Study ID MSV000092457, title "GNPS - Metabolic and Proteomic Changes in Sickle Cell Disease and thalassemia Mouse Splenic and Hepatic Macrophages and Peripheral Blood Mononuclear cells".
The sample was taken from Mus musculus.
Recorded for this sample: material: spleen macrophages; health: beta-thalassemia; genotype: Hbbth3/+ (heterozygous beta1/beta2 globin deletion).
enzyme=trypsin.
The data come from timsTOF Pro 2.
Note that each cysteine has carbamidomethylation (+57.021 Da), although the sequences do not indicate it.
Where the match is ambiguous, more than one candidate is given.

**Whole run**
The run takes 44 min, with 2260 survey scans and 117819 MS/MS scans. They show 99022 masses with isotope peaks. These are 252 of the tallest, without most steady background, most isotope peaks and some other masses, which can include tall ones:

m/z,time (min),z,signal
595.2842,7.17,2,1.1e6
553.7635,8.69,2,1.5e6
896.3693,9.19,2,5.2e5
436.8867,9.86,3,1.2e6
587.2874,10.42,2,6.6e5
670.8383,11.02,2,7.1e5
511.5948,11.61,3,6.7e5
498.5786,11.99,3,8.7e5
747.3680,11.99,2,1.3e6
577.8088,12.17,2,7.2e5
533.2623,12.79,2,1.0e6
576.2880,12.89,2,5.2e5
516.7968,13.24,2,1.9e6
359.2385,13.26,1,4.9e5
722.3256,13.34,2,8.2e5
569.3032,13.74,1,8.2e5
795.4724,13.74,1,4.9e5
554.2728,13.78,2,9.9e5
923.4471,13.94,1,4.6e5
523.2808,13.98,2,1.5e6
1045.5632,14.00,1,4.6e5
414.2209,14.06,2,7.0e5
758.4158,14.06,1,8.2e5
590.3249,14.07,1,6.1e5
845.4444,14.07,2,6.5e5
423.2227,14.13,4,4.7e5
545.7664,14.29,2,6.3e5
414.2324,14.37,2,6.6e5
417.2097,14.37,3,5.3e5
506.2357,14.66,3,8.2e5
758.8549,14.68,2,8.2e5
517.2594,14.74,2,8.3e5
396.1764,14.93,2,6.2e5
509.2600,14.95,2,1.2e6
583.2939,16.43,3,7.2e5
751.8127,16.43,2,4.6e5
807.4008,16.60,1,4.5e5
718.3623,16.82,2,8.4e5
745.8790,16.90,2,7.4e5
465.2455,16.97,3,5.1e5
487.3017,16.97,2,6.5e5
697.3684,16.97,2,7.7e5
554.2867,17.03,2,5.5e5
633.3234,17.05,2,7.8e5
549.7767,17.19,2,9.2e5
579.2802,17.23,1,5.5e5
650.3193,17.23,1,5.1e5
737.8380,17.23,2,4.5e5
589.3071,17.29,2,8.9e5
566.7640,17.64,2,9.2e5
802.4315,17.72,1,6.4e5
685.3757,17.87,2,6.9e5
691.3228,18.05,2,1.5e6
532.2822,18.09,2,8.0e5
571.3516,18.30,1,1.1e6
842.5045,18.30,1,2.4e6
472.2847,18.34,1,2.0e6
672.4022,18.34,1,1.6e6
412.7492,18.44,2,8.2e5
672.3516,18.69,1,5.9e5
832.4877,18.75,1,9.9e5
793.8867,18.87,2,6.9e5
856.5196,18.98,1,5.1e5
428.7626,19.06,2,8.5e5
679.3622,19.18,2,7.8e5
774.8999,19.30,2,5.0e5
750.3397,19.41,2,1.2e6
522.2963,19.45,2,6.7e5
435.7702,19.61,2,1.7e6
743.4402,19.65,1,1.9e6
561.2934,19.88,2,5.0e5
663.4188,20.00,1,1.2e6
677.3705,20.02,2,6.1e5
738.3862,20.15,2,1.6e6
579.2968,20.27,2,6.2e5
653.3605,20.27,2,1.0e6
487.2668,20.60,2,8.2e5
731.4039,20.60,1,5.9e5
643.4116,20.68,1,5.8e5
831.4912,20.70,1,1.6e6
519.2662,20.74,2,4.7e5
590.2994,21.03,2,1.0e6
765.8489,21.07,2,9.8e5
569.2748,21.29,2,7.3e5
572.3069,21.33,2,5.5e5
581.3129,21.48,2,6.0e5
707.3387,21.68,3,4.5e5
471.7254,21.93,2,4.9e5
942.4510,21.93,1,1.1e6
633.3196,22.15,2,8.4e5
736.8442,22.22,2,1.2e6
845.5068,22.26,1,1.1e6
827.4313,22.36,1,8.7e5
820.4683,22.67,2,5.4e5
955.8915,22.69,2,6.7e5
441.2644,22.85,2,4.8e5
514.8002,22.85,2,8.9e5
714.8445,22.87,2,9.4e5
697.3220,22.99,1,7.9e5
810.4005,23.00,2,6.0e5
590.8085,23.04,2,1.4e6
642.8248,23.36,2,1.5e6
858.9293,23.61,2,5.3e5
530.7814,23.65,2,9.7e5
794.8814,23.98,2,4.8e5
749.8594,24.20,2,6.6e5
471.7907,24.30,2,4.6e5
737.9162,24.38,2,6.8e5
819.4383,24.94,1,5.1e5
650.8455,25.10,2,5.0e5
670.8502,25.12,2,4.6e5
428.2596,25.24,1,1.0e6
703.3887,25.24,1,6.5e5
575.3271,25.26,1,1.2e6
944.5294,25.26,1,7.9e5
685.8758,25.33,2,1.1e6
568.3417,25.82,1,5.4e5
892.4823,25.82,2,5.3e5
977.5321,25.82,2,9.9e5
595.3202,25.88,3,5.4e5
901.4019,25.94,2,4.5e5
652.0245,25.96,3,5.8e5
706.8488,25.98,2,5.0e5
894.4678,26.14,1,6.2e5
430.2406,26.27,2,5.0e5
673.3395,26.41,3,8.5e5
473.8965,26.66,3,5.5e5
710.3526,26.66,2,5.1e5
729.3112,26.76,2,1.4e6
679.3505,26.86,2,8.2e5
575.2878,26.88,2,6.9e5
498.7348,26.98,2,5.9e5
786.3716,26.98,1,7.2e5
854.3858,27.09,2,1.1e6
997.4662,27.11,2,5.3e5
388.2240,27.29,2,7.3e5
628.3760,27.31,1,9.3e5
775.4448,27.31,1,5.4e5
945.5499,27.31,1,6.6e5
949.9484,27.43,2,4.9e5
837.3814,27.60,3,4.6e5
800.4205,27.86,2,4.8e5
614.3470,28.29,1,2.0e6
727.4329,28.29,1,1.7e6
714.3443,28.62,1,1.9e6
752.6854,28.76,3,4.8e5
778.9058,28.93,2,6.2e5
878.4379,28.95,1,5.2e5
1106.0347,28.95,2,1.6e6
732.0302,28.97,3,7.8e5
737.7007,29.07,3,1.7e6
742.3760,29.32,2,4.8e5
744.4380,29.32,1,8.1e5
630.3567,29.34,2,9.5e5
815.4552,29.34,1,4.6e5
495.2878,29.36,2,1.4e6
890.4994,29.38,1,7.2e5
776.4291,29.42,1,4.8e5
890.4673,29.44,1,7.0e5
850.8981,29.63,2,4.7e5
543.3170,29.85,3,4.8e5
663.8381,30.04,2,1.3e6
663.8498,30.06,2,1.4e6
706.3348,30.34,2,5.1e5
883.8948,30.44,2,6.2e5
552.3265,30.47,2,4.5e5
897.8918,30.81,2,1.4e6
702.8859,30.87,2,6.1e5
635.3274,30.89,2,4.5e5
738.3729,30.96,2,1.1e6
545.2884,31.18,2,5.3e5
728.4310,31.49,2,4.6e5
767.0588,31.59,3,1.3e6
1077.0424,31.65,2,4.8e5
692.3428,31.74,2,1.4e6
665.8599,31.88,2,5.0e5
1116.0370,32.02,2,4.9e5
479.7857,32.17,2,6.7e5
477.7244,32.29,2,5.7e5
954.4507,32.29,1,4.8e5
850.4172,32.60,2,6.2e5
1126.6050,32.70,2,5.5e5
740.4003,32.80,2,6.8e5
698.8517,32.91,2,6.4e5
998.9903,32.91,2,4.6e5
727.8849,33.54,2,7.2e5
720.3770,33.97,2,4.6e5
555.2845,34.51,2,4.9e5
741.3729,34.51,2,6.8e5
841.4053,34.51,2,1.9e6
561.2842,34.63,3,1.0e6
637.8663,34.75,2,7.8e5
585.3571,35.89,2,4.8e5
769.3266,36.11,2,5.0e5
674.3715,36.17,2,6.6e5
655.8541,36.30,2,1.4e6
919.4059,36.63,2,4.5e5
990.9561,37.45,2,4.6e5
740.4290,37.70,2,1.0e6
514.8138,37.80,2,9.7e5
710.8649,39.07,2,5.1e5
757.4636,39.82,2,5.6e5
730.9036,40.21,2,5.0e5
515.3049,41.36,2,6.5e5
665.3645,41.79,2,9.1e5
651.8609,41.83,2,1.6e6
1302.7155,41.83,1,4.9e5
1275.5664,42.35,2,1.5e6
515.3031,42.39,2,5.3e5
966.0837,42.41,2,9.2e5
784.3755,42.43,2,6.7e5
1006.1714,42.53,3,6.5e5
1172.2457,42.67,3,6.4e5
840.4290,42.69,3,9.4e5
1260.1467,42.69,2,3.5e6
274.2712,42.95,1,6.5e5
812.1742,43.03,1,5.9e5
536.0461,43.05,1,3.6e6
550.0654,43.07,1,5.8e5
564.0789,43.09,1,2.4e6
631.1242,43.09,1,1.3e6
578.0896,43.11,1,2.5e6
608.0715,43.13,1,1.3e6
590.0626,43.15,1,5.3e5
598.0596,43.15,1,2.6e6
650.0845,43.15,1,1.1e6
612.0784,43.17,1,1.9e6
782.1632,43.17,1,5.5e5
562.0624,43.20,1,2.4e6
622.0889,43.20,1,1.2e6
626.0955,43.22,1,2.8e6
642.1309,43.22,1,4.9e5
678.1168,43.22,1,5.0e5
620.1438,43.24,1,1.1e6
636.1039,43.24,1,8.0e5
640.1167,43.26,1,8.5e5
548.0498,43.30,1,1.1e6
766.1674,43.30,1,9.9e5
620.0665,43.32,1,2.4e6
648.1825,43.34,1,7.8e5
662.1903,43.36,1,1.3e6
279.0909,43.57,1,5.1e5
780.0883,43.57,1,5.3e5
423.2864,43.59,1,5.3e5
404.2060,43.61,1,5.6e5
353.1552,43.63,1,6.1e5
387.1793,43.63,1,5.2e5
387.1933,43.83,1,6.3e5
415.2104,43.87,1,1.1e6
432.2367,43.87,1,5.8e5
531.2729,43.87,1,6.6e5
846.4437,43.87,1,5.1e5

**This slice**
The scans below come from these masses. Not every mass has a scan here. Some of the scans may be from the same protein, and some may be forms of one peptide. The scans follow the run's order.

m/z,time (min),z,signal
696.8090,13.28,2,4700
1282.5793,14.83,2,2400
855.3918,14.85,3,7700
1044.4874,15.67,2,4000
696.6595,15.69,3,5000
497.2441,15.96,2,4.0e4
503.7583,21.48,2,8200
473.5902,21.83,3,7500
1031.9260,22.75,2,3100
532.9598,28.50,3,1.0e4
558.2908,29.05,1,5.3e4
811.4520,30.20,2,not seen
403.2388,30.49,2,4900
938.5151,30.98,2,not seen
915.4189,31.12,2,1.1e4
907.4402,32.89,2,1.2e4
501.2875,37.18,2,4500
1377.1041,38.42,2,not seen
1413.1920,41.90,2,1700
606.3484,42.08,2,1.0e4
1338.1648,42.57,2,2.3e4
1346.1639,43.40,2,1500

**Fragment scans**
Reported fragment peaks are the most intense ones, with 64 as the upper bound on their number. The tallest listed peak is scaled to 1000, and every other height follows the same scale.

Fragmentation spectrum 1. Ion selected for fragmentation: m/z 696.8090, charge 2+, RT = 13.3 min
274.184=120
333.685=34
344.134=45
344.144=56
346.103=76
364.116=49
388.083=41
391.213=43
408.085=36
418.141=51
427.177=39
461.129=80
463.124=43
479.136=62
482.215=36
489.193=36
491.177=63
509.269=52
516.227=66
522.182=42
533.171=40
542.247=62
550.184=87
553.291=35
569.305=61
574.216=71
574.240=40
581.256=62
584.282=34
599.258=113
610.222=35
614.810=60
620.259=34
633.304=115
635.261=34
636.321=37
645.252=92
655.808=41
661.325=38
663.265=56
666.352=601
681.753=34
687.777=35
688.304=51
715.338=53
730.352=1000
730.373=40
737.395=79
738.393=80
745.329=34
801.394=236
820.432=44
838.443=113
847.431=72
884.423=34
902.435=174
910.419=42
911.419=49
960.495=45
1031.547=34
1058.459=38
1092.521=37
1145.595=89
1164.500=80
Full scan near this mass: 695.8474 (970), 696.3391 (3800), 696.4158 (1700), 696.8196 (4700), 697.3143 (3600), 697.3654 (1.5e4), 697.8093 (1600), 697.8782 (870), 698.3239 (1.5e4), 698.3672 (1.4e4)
Top candidate: IDDM(ox)TAPPM(ox)DVR (99%)
From: Replication protein A 32 kDa subunit (Rpa2, Q62193)
What each peak is: 274.184 y2+ | 633.304 y5+ | 730.352 y6+ | 801.394 y7+ | 902.435 y8+ | 1164.500 y10+ | 344.144 b3+ | 491.177 b4+ | 663.265 b6+ | 569.305 y5-CH4SO+ | 666.352 y6-CH4SO+ | 737.395 y7-CH4SO+ | 838.443 y8-CH4SO+ | 884.423 y8-H2O+ | 516.227 y9-H2O++ | 574.240 y10-NH3++ | 574.216 b5-H2O+ | 645.252 b6-H2O+ | 688.304 p-NH3++ | 346.103 int(DM(ox)T-H2O) | 364.116 int(DM(ox)T)

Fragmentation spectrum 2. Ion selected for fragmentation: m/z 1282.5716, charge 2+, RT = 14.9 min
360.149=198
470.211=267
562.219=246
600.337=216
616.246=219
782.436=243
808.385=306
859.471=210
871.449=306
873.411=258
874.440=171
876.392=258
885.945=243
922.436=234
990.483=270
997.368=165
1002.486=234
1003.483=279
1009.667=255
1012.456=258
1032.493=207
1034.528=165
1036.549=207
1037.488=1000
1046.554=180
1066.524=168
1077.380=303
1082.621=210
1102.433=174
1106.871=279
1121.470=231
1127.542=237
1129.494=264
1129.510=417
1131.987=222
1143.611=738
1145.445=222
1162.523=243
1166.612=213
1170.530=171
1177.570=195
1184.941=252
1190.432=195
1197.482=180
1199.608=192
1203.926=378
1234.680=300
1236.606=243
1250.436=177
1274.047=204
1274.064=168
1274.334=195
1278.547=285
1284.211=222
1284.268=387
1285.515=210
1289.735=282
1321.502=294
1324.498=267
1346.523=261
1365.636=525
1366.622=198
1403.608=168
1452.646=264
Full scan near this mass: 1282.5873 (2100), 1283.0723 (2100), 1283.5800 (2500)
Top candidate: SNSSDAPGEESSSETEKEIPVEQK (60%); another sequence or form (40%)
From: Nucleolar RNA helicase 2 (Ddx21, Q9JIK5), if the peptide is right
What each peak is: 600.337 y5+ | 1037.488 y19++ | 562.219 b6+ | 1129.510 y21-H2O++ | 1346.523 b14-H2O+ | 1274.064 p-NH3++

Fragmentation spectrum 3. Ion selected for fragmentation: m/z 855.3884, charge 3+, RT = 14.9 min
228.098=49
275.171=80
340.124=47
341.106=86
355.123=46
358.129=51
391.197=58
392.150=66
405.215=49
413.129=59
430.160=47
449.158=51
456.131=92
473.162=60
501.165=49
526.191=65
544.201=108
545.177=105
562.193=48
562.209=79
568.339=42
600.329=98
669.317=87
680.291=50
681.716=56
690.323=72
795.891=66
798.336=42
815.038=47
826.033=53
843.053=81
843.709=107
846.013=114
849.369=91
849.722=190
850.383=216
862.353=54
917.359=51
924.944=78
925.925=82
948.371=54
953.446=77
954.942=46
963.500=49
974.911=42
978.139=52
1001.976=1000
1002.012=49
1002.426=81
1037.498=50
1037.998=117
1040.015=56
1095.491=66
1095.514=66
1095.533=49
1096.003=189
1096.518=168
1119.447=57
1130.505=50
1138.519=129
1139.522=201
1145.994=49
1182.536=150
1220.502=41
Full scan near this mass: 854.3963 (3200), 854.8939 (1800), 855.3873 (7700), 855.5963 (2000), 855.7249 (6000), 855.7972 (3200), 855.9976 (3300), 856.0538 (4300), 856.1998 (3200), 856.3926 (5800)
Top candidate: SNSSDAPGEESSSETEKEIPVEQK (90%)
From: Nucleolar RNA helicase 2 (Ddx21, Q9JIK5)
What each peak is: 275.171 y2+ | 600.329 y5+ | 795.891 y14++ | 924.944 y16++ | 953.446 y17++ | 1001.976 y18++ | 1037.498 y19++ | 1138.519 y21++ | 562.209 b6+ | 358.129 b4-H2O+ | 473.162 b5-H2O+ | 544.201 b6-H2O+ | 545.177 b6-NH3+ | 917.359 b18-H2O++ | 849.369 p-H2O+++ | 849.722 p-NH3+++ | 1037.998 y19++ isotope

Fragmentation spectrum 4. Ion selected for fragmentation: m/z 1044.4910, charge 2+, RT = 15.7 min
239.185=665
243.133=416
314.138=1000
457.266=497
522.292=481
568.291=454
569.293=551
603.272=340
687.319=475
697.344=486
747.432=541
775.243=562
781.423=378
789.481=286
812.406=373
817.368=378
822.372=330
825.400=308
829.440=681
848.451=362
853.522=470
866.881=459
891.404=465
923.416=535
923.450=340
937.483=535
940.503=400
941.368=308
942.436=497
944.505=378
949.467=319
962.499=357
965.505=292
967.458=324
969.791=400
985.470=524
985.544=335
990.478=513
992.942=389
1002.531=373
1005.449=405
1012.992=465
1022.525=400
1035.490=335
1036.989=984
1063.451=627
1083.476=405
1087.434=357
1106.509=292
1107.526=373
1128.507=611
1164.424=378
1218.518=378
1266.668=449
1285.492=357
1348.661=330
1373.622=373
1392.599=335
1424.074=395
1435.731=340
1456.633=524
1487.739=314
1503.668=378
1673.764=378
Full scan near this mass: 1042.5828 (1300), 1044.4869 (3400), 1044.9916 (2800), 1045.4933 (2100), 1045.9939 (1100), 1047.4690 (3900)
Top candidate: EIITEEPSEEEADM(ox)PKPK (90%)
From: Nucleolar RNA helicase 2 (Ddx21, Q9JIK5)
What each peak is: 1373.622 y12+ | 687.319 y12++ | 866.881 y15++ | 923.416 y16++ | 243.133 b2+ | 457.266 b4+ | 812.406 b7+ | 568.291 b5-H2O+ | 697.344 b6-H2O+ | 1035.490 p-H2O++

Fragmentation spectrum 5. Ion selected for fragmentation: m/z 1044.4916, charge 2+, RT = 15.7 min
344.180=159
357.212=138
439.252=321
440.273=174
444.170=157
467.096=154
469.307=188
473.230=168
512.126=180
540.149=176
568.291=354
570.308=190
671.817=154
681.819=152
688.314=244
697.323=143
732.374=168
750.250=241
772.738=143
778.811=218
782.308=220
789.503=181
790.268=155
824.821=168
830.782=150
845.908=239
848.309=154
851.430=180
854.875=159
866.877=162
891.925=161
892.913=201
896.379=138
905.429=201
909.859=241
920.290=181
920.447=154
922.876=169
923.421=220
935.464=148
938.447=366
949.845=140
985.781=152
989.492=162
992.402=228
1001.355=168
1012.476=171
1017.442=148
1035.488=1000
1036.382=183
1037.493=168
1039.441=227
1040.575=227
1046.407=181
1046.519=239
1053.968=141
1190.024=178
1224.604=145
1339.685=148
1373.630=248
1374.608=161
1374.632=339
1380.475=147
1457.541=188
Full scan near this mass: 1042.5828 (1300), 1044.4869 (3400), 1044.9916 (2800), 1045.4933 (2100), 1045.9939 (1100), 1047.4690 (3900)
The same precursor as scan 4 and at about the same time. Recurring here: that scan's y12+, y15++ and y16++.
Top candidate: EIITEEPSEEEADM(ox)PKPK (60%); another sequence or form (40%)
From: Nucleolar RNA helicase 2 (Ddx21, Q9JIK5), if the peptide is right
What each peak is: 469.307 y4+ | 1373.630 y12+ | 866.877 y15++ | 923.421 y16++ | 439.252 b4-H2O+ | 568.291 b5-H2O+ | 1035.488 p-H2O++ | 1374.632 y12+ isotope

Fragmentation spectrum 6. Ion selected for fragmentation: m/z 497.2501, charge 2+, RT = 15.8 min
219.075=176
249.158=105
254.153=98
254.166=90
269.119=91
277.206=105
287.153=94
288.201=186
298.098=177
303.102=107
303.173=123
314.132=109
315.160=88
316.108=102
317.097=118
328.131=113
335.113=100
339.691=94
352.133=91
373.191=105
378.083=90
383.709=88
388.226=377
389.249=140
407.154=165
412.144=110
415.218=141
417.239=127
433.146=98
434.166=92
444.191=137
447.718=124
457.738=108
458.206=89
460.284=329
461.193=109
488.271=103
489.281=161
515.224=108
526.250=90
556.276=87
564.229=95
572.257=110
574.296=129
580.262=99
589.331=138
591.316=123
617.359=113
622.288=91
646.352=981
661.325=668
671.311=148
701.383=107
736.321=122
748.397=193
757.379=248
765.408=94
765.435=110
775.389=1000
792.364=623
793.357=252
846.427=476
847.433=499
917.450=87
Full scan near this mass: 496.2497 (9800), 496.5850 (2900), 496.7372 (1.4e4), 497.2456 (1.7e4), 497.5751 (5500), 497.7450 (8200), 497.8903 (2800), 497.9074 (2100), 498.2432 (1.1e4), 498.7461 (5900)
Top candidate: FAEGEATLR (99%)
From: Glutamine--tRNA ligase (Qars1, Q8BML9)
What each peak is: 288.201 y2+ | 389.249 y3+ | 460.284 y4+ | 589.331 y5+ | 646.352 y6+ | 775.389 y7+ | 846.427 y8+ | 315.160 y6-NH3++ | 757.379 y7-H2O+ | 415.218 int(EATL) | 847.433 y8+ isotope

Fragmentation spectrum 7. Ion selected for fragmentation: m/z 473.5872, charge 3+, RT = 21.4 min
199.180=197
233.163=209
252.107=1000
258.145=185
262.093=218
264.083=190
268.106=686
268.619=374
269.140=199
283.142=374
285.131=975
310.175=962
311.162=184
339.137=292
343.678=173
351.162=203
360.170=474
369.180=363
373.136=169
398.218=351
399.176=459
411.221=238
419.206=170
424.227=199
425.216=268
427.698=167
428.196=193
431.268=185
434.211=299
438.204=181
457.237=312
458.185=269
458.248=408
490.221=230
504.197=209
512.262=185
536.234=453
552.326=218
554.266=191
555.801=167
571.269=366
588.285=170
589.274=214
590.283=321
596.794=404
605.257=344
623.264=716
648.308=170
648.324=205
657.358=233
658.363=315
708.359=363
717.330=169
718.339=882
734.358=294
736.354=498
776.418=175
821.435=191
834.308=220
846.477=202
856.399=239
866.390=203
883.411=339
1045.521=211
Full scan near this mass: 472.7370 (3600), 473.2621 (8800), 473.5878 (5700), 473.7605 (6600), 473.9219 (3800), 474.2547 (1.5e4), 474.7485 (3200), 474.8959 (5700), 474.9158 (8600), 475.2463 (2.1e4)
Top candidate: LIFHNHSIFYK (90%)
From: Nuclear antigen Sp100 (Sp100, Q8C405)
What each peak is: 310.175 y2+ | 457.237 y3+ | 657.358 y5+ | 1045.521 y8+ | 596.794 y9++ | 425.216 b7++ | 776.418 y6-H2O+ | 588.285 y9-NH3++ | 199.180 a2+

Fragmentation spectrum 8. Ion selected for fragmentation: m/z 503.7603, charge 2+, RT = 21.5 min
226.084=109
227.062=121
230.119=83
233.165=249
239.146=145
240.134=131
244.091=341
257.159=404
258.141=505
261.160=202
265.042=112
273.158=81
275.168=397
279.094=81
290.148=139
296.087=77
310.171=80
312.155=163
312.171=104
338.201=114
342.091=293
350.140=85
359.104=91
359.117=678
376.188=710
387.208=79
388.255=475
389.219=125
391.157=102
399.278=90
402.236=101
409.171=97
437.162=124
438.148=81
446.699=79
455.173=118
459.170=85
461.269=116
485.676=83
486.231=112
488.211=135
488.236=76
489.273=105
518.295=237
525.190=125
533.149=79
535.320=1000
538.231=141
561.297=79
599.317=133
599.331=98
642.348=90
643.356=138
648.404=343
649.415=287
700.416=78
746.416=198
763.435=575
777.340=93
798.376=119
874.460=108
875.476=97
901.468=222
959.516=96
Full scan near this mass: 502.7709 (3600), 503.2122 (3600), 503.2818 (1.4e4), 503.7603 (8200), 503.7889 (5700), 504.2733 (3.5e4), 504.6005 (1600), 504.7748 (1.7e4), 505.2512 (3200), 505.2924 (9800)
Top candidate: DQDIFIQK (99%)
From: Biliverdin reductase A (Blvra, Q9CY64)
What each peak is: 275.168 y2+ | 388.255 y3+ | 535.320 y4+ | 648.404 y5+ | 763.435 y6+ | 244.091 b2+ | 359.117 b3+ | 257.159 y2-H2O+ | 258.141 y2-NH3+ | 518.295 y4-NH3+ | 874.460 y7-NH3+ | 226.084 b2-H2O+ | 227.062 b2-NH3+ | 342.091 b3-NH3+ | 455.173 b4-NH3+ | 233.165 int(IF-CO) | 261.160 int(IF) | 389.219 int(FIQ)

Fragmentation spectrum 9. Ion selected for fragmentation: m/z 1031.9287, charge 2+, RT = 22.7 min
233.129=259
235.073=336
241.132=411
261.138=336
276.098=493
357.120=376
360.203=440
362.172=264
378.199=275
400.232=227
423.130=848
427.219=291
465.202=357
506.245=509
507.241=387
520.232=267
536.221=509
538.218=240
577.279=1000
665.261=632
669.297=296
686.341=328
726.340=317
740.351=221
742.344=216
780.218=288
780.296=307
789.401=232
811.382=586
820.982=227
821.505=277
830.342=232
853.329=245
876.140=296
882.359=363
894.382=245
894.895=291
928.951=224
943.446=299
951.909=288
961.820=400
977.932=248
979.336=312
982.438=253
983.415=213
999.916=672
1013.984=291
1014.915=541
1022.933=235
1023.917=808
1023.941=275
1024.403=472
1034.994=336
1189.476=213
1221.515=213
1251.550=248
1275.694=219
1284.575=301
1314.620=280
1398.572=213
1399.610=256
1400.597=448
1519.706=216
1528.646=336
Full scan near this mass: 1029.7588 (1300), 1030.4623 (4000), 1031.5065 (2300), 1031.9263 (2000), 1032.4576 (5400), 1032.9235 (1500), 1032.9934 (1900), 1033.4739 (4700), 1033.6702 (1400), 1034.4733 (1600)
Top candidate: M(ox)QM(ox)LEDEDDLAYAETEK (99%)
From: Cytoplasmic dynein 1 heavy chain 1 (Dync1h1, Q9JHU4)
What each peak is: 506.245 y4+ | 577.279 y5+ | 740.351 y6+ | 811.382 y7+ | 1398.572 y12+ | 894.382 y15++ | 276.098 b2+ | 423.130 b3+ | 536.221 b4+ | 665.261 b5+ | 780.296 b6+ | 1022.933 p-H2O++

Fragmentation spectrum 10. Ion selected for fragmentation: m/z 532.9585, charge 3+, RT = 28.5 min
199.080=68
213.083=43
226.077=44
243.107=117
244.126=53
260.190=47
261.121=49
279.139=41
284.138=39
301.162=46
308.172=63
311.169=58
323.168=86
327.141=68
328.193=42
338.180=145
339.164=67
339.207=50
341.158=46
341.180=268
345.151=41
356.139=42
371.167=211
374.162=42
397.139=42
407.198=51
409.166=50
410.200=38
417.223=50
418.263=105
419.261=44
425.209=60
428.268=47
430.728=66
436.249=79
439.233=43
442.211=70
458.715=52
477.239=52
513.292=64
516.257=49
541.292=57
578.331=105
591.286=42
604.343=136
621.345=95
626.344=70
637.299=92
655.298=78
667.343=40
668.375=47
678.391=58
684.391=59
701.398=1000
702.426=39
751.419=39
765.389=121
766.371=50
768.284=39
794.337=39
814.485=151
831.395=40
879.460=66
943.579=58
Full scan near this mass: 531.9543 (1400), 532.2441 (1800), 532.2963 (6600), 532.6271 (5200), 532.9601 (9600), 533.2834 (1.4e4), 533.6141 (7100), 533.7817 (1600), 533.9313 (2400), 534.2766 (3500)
Top candidate: QNISPDKIPWSALK (99%)
From: Cytoplasmic dynein 1 heavy chain 1 (Dync1h1, Q9JHU4)
What each peak is: 418.263 y4+ | 604.343 y5+ | 701.398 y6+ | 814.485 y7+ | 621.345 y11++ | 243.107 b2+ | 655.298 b6+ | 338.180 b3-H2O+ | 339.164 b3-NH3+ | 425.209 b4-H2O+ | 637.299 b6-H2O+ | 765.389 b7-H2O+ | 766.371 b7-NH3+ | 879.460 b8-NH3+ | 328.193 a3+ | 244.126 int(DK) | 284.138 int(PW) | 341.180 int(PDK) | 371.167 int(PWS)

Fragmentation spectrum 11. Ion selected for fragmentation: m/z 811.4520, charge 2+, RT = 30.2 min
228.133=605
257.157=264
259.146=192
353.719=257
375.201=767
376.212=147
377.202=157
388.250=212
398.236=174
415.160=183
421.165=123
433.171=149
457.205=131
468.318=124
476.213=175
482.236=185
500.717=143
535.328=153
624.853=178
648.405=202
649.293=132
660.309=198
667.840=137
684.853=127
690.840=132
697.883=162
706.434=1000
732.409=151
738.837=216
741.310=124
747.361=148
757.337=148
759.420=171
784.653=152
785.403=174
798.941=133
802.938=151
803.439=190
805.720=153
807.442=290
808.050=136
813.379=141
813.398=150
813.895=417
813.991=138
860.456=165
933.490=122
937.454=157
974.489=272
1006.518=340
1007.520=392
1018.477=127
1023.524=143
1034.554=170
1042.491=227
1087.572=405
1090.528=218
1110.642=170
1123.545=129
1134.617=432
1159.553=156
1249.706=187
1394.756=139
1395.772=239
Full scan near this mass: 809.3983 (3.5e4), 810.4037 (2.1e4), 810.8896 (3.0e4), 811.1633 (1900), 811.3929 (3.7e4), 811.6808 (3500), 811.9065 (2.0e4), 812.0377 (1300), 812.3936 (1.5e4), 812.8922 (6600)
Compared with scan 8, this peptide measures about 615.38 Da heavier. Recurring here: that scan's y3+ and y5+. Shifted by that mass: scan 8's b3+ to 974.489 (b8+ here).
Top candidate: NIFLKDQDIFIQK (99%)
From: Biliverdin reductase A (Blvra, Q9CY64)
What each peak is: 388.250 y3+ | 648.405 y5+ | 1006.518 y8+ | 1134.617 y9+ | 1394.756 y11+ | 697.883 y11++ | 228.133 b2+ | 375.201 b3+ | 974.489 b8+ | 1087.572 b9+ | 257.157 y2-H2O+ | 802.938 p-NH3++ | 803.439 p-NH3++ isotope | 1007.520 y8+ isotope

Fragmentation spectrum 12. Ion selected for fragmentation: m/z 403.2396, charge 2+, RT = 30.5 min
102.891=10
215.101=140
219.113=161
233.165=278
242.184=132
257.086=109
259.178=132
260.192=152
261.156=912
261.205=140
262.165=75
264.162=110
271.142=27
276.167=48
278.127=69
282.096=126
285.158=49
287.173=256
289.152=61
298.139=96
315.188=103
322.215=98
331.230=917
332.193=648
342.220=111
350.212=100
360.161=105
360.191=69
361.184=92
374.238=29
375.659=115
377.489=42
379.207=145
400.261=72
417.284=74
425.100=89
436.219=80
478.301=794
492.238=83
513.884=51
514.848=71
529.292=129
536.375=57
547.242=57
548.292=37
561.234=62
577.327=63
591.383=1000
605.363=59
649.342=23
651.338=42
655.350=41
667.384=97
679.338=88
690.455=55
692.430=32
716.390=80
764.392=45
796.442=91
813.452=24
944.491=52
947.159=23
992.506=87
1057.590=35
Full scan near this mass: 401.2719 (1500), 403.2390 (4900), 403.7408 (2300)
Top candidate: DVLFAIK (95%)
From: Cochlin (Coch, Q62507) (or a close relative)
What each peak is: 260.192 y2+ | 331.230 y3+ | 478.301 y4+ | 591.383 y5+ | 690.455 y6+ | 215.101 b2+ | 242.184 y2-H2O+ | 332.193 int(LFA)

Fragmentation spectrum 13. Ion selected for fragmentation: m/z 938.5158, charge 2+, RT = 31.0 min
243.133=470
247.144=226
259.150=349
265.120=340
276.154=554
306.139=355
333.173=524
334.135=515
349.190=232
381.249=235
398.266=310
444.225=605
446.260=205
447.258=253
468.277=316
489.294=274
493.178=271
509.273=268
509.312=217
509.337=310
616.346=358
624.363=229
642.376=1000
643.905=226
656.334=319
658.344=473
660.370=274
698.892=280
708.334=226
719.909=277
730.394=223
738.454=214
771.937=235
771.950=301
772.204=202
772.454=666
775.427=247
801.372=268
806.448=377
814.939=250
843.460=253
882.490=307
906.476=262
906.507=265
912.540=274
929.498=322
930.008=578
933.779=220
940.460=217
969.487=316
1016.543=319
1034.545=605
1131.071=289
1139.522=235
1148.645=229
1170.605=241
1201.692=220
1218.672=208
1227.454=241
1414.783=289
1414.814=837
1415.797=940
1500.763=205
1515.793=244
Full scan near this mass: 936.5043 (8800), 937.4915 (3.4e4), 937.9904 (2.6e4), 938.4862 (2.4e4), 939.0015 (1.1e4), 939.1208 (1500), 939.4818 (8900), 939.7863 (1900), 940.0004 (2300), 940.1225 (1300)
Top candidate: (ac)-AGYKPVAIQTYPVLGEK (99%)
From: U3 small nucleolar RNA-associated protein 15 homolog (Utp15, Q8C7V3)
What each peak is: 276.154 y2+ | 333.173 y3+ | 446.260 y4+ | 642.376 y6+ | 906.507 y8+ | 1034.545 y9+ | 1218.672 y11+ | 1414.783 y13+ | 771.950 y14++ | 334.135 b3+ | 658.344 b6+ | 624.363 y6-H2O+ | 1016.543 y9-H2O+ | 509.273 y9-NH3++ | 698.892 y13-H2O++ | 444.225 b4-H2O+ | 306.139 a3+ | 929.498 p-H2O++ | 930.008 p-NH3++ | 381.249 int(PVAI)

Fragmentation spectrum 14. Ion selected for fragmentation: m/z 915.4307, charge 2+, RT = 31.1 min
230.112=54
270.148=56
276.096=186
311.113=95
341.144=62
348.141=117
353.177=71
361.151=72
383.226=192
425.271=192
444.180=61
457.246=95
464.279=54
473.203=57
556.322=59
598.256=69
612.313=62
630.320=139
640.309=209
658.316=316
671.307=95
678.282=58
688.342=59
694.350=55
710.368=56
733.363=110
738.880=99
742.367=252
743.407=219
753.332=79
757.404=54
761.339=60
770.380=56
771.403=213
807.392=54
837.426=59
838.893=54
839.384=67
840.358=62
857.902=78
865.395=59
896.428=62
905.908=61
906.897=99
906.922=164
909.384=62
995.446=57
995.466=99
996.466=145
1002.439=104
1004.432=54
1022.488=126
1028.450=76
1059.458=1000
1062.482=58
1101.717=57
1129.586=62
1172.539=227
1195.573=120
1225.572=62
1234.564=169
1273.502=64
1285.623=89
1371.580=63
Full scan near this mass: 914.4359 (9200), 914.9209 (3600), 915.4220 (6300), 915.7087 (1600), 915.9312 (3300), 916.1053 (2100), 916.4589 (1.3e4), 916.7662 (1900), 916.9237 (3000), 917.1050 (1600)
Top candidate: GW(diox)APTLIGYSM(ox)QGLCK (90%)
From: Solute carrier family 25 member 3 (Slc25a3, Q8VEM8)
What each peak is: 839.384 y7+ | 1002.439 y8+ | 1059.458 y9+ | 1172.539 y10+ | 1285.623 y11+ | 742.367 y13++ | 276.096 b2+ | 444.180 b4+ | 658.316 b6+ | 771.403 b7+ | 1225.572 b11+ | 688.342 y6-CH4SO+ | 995.466 y9-CH4SO+ | 710.368 y13-CH4SO++ | 733.363 y13-H2O++ | 640.309 b6-H2O+ | 630.320 a6+ | 743.407 a7+ | 906.922 p-NH3++ | 383.226 int(APTL)

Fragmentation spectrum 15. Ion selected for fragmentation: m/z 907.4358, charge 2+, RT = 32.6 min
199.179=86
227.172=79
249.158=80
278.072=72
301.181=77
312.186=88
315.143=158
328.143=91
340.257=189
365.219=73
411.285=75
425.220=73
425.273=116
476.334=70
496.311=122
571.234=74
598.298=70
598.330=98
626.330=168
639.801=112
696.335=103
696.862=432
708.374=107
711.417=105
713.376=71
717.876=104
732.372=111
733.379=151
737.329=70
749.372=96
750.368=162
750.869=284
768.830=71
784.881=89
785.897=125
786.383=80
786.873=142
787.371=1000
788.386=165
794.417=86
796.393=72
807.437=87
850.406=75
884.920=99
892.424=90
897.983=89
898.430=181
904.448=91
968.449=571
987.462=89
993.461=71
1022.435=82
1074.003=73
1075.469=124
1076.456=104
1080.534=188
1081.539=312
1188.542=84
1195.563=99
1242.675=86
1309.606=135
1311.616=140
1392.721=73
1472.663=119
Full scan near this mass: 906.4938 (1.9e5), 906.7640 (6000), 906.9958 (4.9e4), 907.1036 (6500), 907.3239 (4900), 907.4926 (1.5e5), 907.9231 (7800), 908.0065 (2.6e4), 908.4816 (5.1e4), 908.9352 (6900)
Top candidate: GWAPTLIGYSM(diox)QGLCK (25%); another sequence or form (75%)
From: Solute carrier family 25 member 3 (Slc25a3, Q8VEM8), if the peptide is right
What each peak is: 1075.469 y9+ | 1188.542 y10+ | 750.368 y13++ | 785.897 y14++ | 315.143 b3+ | 626.330 b6+ | 898.430 p-H2O++ | 750.869 y13++ isotope

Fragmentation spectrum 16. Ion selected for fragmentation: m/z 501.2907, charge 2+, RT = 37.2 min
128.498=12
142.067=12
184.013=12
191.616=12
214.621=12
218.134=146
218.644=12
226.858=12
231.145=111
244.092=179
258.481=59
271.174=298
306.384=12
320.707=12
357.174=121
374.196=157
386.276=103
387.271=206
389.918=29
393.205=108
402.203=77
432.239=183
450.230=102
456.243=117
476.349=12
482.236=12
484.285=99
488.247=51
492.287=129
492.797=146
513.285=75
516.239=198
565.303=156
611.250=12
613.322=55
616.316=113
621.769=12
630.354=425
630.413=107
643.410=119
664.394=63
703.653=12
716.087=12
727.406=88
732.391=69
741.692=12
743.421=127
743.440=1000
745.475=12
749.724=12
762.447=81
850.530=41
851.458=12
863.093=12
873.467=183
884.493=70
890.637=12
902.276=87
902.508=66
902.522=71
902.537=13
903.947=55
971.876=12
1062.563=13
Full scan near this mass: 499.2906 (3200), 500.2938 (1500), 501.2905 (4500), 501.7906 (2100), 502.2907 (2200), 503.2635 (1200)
Top candidate: no reliable match

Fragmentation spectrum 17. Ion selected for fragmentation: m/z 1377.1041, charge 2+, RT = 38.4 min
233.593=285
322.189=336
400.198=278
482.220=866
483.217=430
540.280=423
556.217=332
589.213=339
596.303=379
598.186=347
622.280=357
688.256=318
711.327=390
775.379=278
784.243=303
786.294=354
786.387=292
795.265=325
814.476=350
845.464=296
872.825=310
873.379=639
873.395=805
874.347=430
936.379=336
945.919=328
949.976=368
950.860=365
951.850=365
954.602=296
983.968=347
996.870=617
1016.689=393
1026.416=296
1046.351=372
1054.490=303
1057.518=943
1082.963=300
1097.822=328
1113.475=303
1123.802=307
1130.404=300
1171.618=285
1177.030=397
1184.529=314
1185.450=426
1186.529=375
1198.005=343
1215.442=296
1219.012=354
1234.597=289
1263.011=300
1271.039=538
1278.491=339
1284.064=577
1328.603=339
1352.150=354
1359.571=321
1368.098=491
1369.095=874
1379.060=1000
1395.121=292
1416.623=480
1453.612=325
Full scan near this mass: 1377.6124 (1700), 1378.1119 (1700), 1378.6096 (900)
Top candidate: LVENTDETYCIDNEALYDICFR (70%); another sequence or form (30%)
From: Tubulin beta-5 chain (Tubb5, P99024) (or a close relative), if the peptide is right
What each peak is: 322.189 y2+ | 482.220 y3+ | 873.395 y6+ | 1057.518 y8+ | 1271.039 y20++ | 1453.612 b12+ | 1198.005 y19-NH3++ | 1368.098 p-H2O++

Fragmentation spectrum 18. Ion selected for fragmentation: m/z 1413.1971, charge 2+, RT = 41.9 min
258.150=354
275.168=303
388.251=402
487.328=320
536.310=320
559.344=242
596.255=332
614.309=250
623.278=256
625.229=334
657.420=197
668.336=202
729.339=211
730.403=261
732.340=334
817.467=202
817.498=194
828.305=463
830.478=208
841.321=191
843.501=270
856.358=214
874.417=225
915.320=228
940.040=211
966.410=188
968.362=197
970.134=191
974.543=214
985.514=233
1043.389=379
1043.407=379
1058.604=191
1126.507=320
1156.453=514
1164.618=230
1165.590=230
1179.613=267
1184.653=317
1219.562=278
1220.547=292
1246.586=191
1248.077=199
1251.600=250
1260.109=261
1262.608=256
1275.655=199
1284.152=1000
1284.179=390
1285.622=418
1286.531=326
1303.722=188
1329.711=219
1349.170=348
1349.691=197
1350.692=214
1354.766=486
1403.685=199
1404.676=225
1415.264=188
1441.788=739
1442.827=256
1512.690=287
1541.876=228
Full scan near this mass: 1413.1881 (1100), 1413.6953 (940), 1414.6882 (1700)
Top candidate: (ac)-SEPGGGEDGSAGLEVSAVQNVADVAVLQK (90%)
From: Cytoplasmic dynein 1 heavy chain 1 (Dync1h1, Q9JHU4)
What each peak is: 275.168 y2+ | 388.251 y3+ | 487.328 y4+ | 657.420 y6+ | 843.501 y8+ | 1184.653 y11+ | 1354.766 y13+ | 1441.788 y14+ | 1284.152 y27++ | 828.305 b9+ | 915.320 b10+ | 1043.389 b12+ | 1156.453 b13+ | 258.150 y2-NH3+ | 1275.655 y27-NH3++ | 968.362 b11-H2O+ | 1404.676 p-NH3++

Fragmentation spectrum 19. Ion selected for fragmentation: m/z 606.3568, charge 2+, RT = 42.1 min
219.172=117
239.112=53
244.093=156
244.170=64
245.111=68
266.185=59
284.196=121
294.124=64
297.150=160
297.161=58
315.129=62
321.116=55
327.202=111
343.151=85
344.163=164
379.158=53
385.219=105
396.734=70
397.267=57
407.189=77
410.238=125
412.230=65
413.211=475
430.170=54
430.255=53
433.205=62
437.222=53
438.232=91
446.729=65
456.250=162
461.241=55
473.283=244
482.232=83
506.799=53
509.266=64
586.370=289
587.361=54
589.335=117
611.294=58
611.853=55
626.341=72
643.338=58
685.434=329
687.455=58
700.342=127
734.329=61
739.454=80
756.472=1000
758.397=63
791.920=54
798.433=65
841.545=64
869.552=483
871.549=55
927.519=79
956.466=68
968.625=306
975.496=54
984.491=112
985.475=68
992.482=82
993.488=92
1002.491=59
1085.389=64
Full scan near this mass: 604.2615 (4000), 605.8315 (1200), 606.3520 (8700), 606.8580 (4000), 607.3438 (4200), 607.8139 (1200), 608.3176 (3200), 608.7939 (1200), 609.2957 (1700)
Top candidate: ENVLAVLANIR (99%)
From: Cochlin (Coch, Q62507)
What each peak is: 473.283 y4+ | 586.370 y5+ | 685.434 y6+ | 756.472 y7+ | 869.552 y8+ | 968.625 y9+ | 244.093 b2+ | 456.250 b4+ | 385.219 y3-NH3+ | 438.232 b4-H2O+ | 284.196 int(VLA) | 327.202 int(NVL)

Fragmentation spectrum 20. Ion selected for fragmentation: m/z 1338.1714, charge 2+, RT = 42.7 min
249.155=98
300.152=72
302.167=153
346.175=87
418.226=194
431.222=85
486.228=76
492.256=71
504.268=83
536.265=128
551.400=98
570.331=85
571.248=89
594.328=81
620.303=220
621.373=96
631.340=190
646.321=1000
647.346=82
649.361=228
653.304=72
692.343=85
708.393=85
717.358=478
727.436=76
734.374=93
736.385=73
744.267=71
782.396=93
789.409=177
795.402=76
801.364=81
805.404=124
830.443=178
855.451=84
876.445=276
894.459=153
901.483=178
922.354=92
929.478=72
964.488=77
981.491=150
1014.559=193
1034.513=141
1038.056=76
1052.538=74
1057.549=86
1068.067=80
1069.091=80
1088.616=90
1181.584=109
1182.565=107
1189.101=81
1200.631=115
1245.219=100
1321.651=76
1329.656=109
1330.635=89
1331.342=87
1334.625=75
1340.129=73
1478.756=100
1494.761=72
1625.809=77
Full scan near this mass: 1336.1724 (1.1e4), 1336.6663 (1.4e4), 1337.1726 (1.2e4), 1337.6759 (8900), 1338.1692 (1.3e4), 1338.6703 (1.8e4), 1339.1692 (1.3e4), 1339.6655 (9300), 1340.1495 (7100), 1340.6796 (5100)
Top candidate: TSLYLASSASAEFFADIALAPMEAAK (98%)
From: Solute carrier family 25 member 3 (Slc25a3, Q8VEM8)
What each peak is: 418.226 y4+ | 646.321 y6+ | 717.358 y7+ | 830.443 y8+ | 901.483 y9+ | 1014.559 y10+ | 1200.631 y12+ | 1494.761 y14+ | 302.167 b3+ | 649.361 b6+ | 736.385 b7+ | 894.459 b9+ | 981.491 b10+ | 1052.538 b11+ | 1181.584 b12+ | 631.340 b6-H2O+ | 805.404 b8-H2O+ | 876.445 b9-H2O+ | 1034.513 b11-H2O+ | 708.393 a7+ | 1329.656 p-NH3++

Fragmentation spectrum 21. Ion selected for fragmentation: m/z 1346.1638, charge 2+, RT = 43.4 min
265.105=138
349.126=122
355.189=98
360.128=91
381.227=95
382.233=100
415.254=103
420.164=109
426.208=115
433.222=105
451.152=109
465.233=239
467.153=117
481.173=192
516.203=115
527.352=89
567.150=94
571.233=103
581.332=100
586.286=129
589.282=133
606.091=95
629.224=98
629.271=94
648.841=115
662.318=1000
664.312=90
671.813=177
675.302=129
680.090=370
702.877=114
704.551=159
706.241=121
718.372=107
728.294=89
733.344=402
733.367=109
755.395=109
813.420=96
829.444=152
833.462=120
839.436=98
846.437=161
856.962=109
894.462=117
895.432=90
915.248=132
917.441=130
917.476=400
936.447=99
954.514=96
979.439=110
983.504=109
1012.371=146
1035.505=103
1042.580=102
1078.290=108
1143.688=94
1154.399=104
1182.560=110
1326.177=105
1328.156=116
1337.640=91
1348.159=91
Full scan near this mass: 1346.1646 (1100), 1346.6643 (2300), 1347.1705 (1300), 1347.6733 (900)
Compared with scan 20, this peptide measures about 15.98 Da heavier. The peaks in common include scan 20's b9+. Moved by the same mass: scan 20's y6+ to 662.318, y8+ to 846.437, y9+ to 917.476.
Top candidate: TSLYLASSASAEFFADIALAPM(ox)EAAK (60%); another sequence or form (40%)
From: Solute carrier family 25 member 3 (Slc25a3, Q8VEM8), if the peptide is right
What each peak is: 662.318 y6+ | 846.437 y8+ | 917.476 y9+ | 465.233 b4+ | 894.462 b9+ | 718.372 b7-H2O+ | 1337.640 p-NH3++

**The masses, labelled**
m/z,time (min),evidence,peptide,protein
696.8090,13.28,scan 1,IDDM(ox)TAPPM(ox)DVR,Rpa2
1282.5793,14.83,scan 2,SNSSDAPGEESSSETEKEIPVEQK (uncertain),"Ddx21, if the peptide is right"
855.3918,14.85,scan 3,SNSSDAPGEESSSETEKEIPVEQK,Ddx21
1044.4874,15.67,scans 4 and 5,EIITEEPSEEEADM(ox)PKPK,Ddx21
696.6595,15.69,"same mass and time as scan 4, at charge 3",EIITEEPSEEEADM(ox)PKPK,Ddx21
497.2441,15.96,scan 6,FAEGEATLR,Qars1
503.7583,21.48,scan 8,DQDIFIQK,Blvra
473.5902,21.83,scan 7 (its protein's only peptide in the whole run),LIFHNHSIFYK,Sp100 (rests on one peptide)
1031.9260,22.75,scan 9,M(ox)QM(ox)LEDEDDLAYAETEK,Dync1h1
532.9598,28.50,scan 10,QNISPDKIPWSALK,Dync1h1
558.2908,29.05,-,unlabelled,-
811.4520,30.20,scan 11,NIFLKDQDIFIQK,Blvra
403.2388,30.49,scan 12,DVLFAIK,Coch (or a close relative)
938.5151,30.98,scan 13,(ac)-AGYKPVAIQTYPVLGEK,Utp15
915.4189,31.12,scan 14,GW(diox)APTLIGYSM(ox)QGLCK,Slc25a3
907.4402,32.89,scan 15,GWAPTLIGYSM(diox)QGLCK (only a guess),"Slc25a3, if the peptide is right"
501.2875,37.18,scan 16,unlabelled,-
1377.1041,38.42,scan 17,LVENTDETYCIDNEALYDICFR (uncertain),"Tubb5 (or a close relative), if the peptide is right"
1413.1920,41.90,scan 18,(ac)-SEPGGGEDGSAGLEVSAVQNVADVAVLQK,Dync1h1
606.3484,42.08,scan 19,ENVLAVLANIR,Coch
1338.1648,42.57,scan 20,TSLYLASSASAEFFADIALAPMEAAK,Slc25a3
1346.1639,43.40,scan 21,TSLYLASSASAEFFADIALAPM(ox)EAAK (uncertain),"Slc25a3, if the peptide is right"

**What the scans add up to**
- Scans 3 and 4: 2 peptides of Nucleolar RNA helicase 2 (Ddx21, Q9JIK5). These scans cover residues 111-128 and 233-256 of its 851 residues. Scans 2 and 5 may belong here too.
- Scans 8 and 11: 2 peptides of Biliverdin reductase A (Blvra, Q9CY64). These scans cover residues 248-260 of its 295 residues.
- Scans 9, 10 and 18: 3 peptides of Cytoplasmic dynein 1 heavy chain 1 (Dync1h1, Q9JHU4). These scans cover residues 2-30, 4229-4242 and 4344-4360 of its 4644 residues.
- Scans 12 and 19: 2 peptides of Cochlin (Coch, Q62507). These scans cover residues 229-235 and 430-440 of its 552 residues. 1 of the peptides could also come from a close relative.
- Scans 14 and 20: 2 peptides of Solute carrier family 25 member 3 (Slc25a3, Q8VEM8). These scans cover residues 117-132 and 157-182 of its 357 residues. Scans 15 and 21 may belong here too.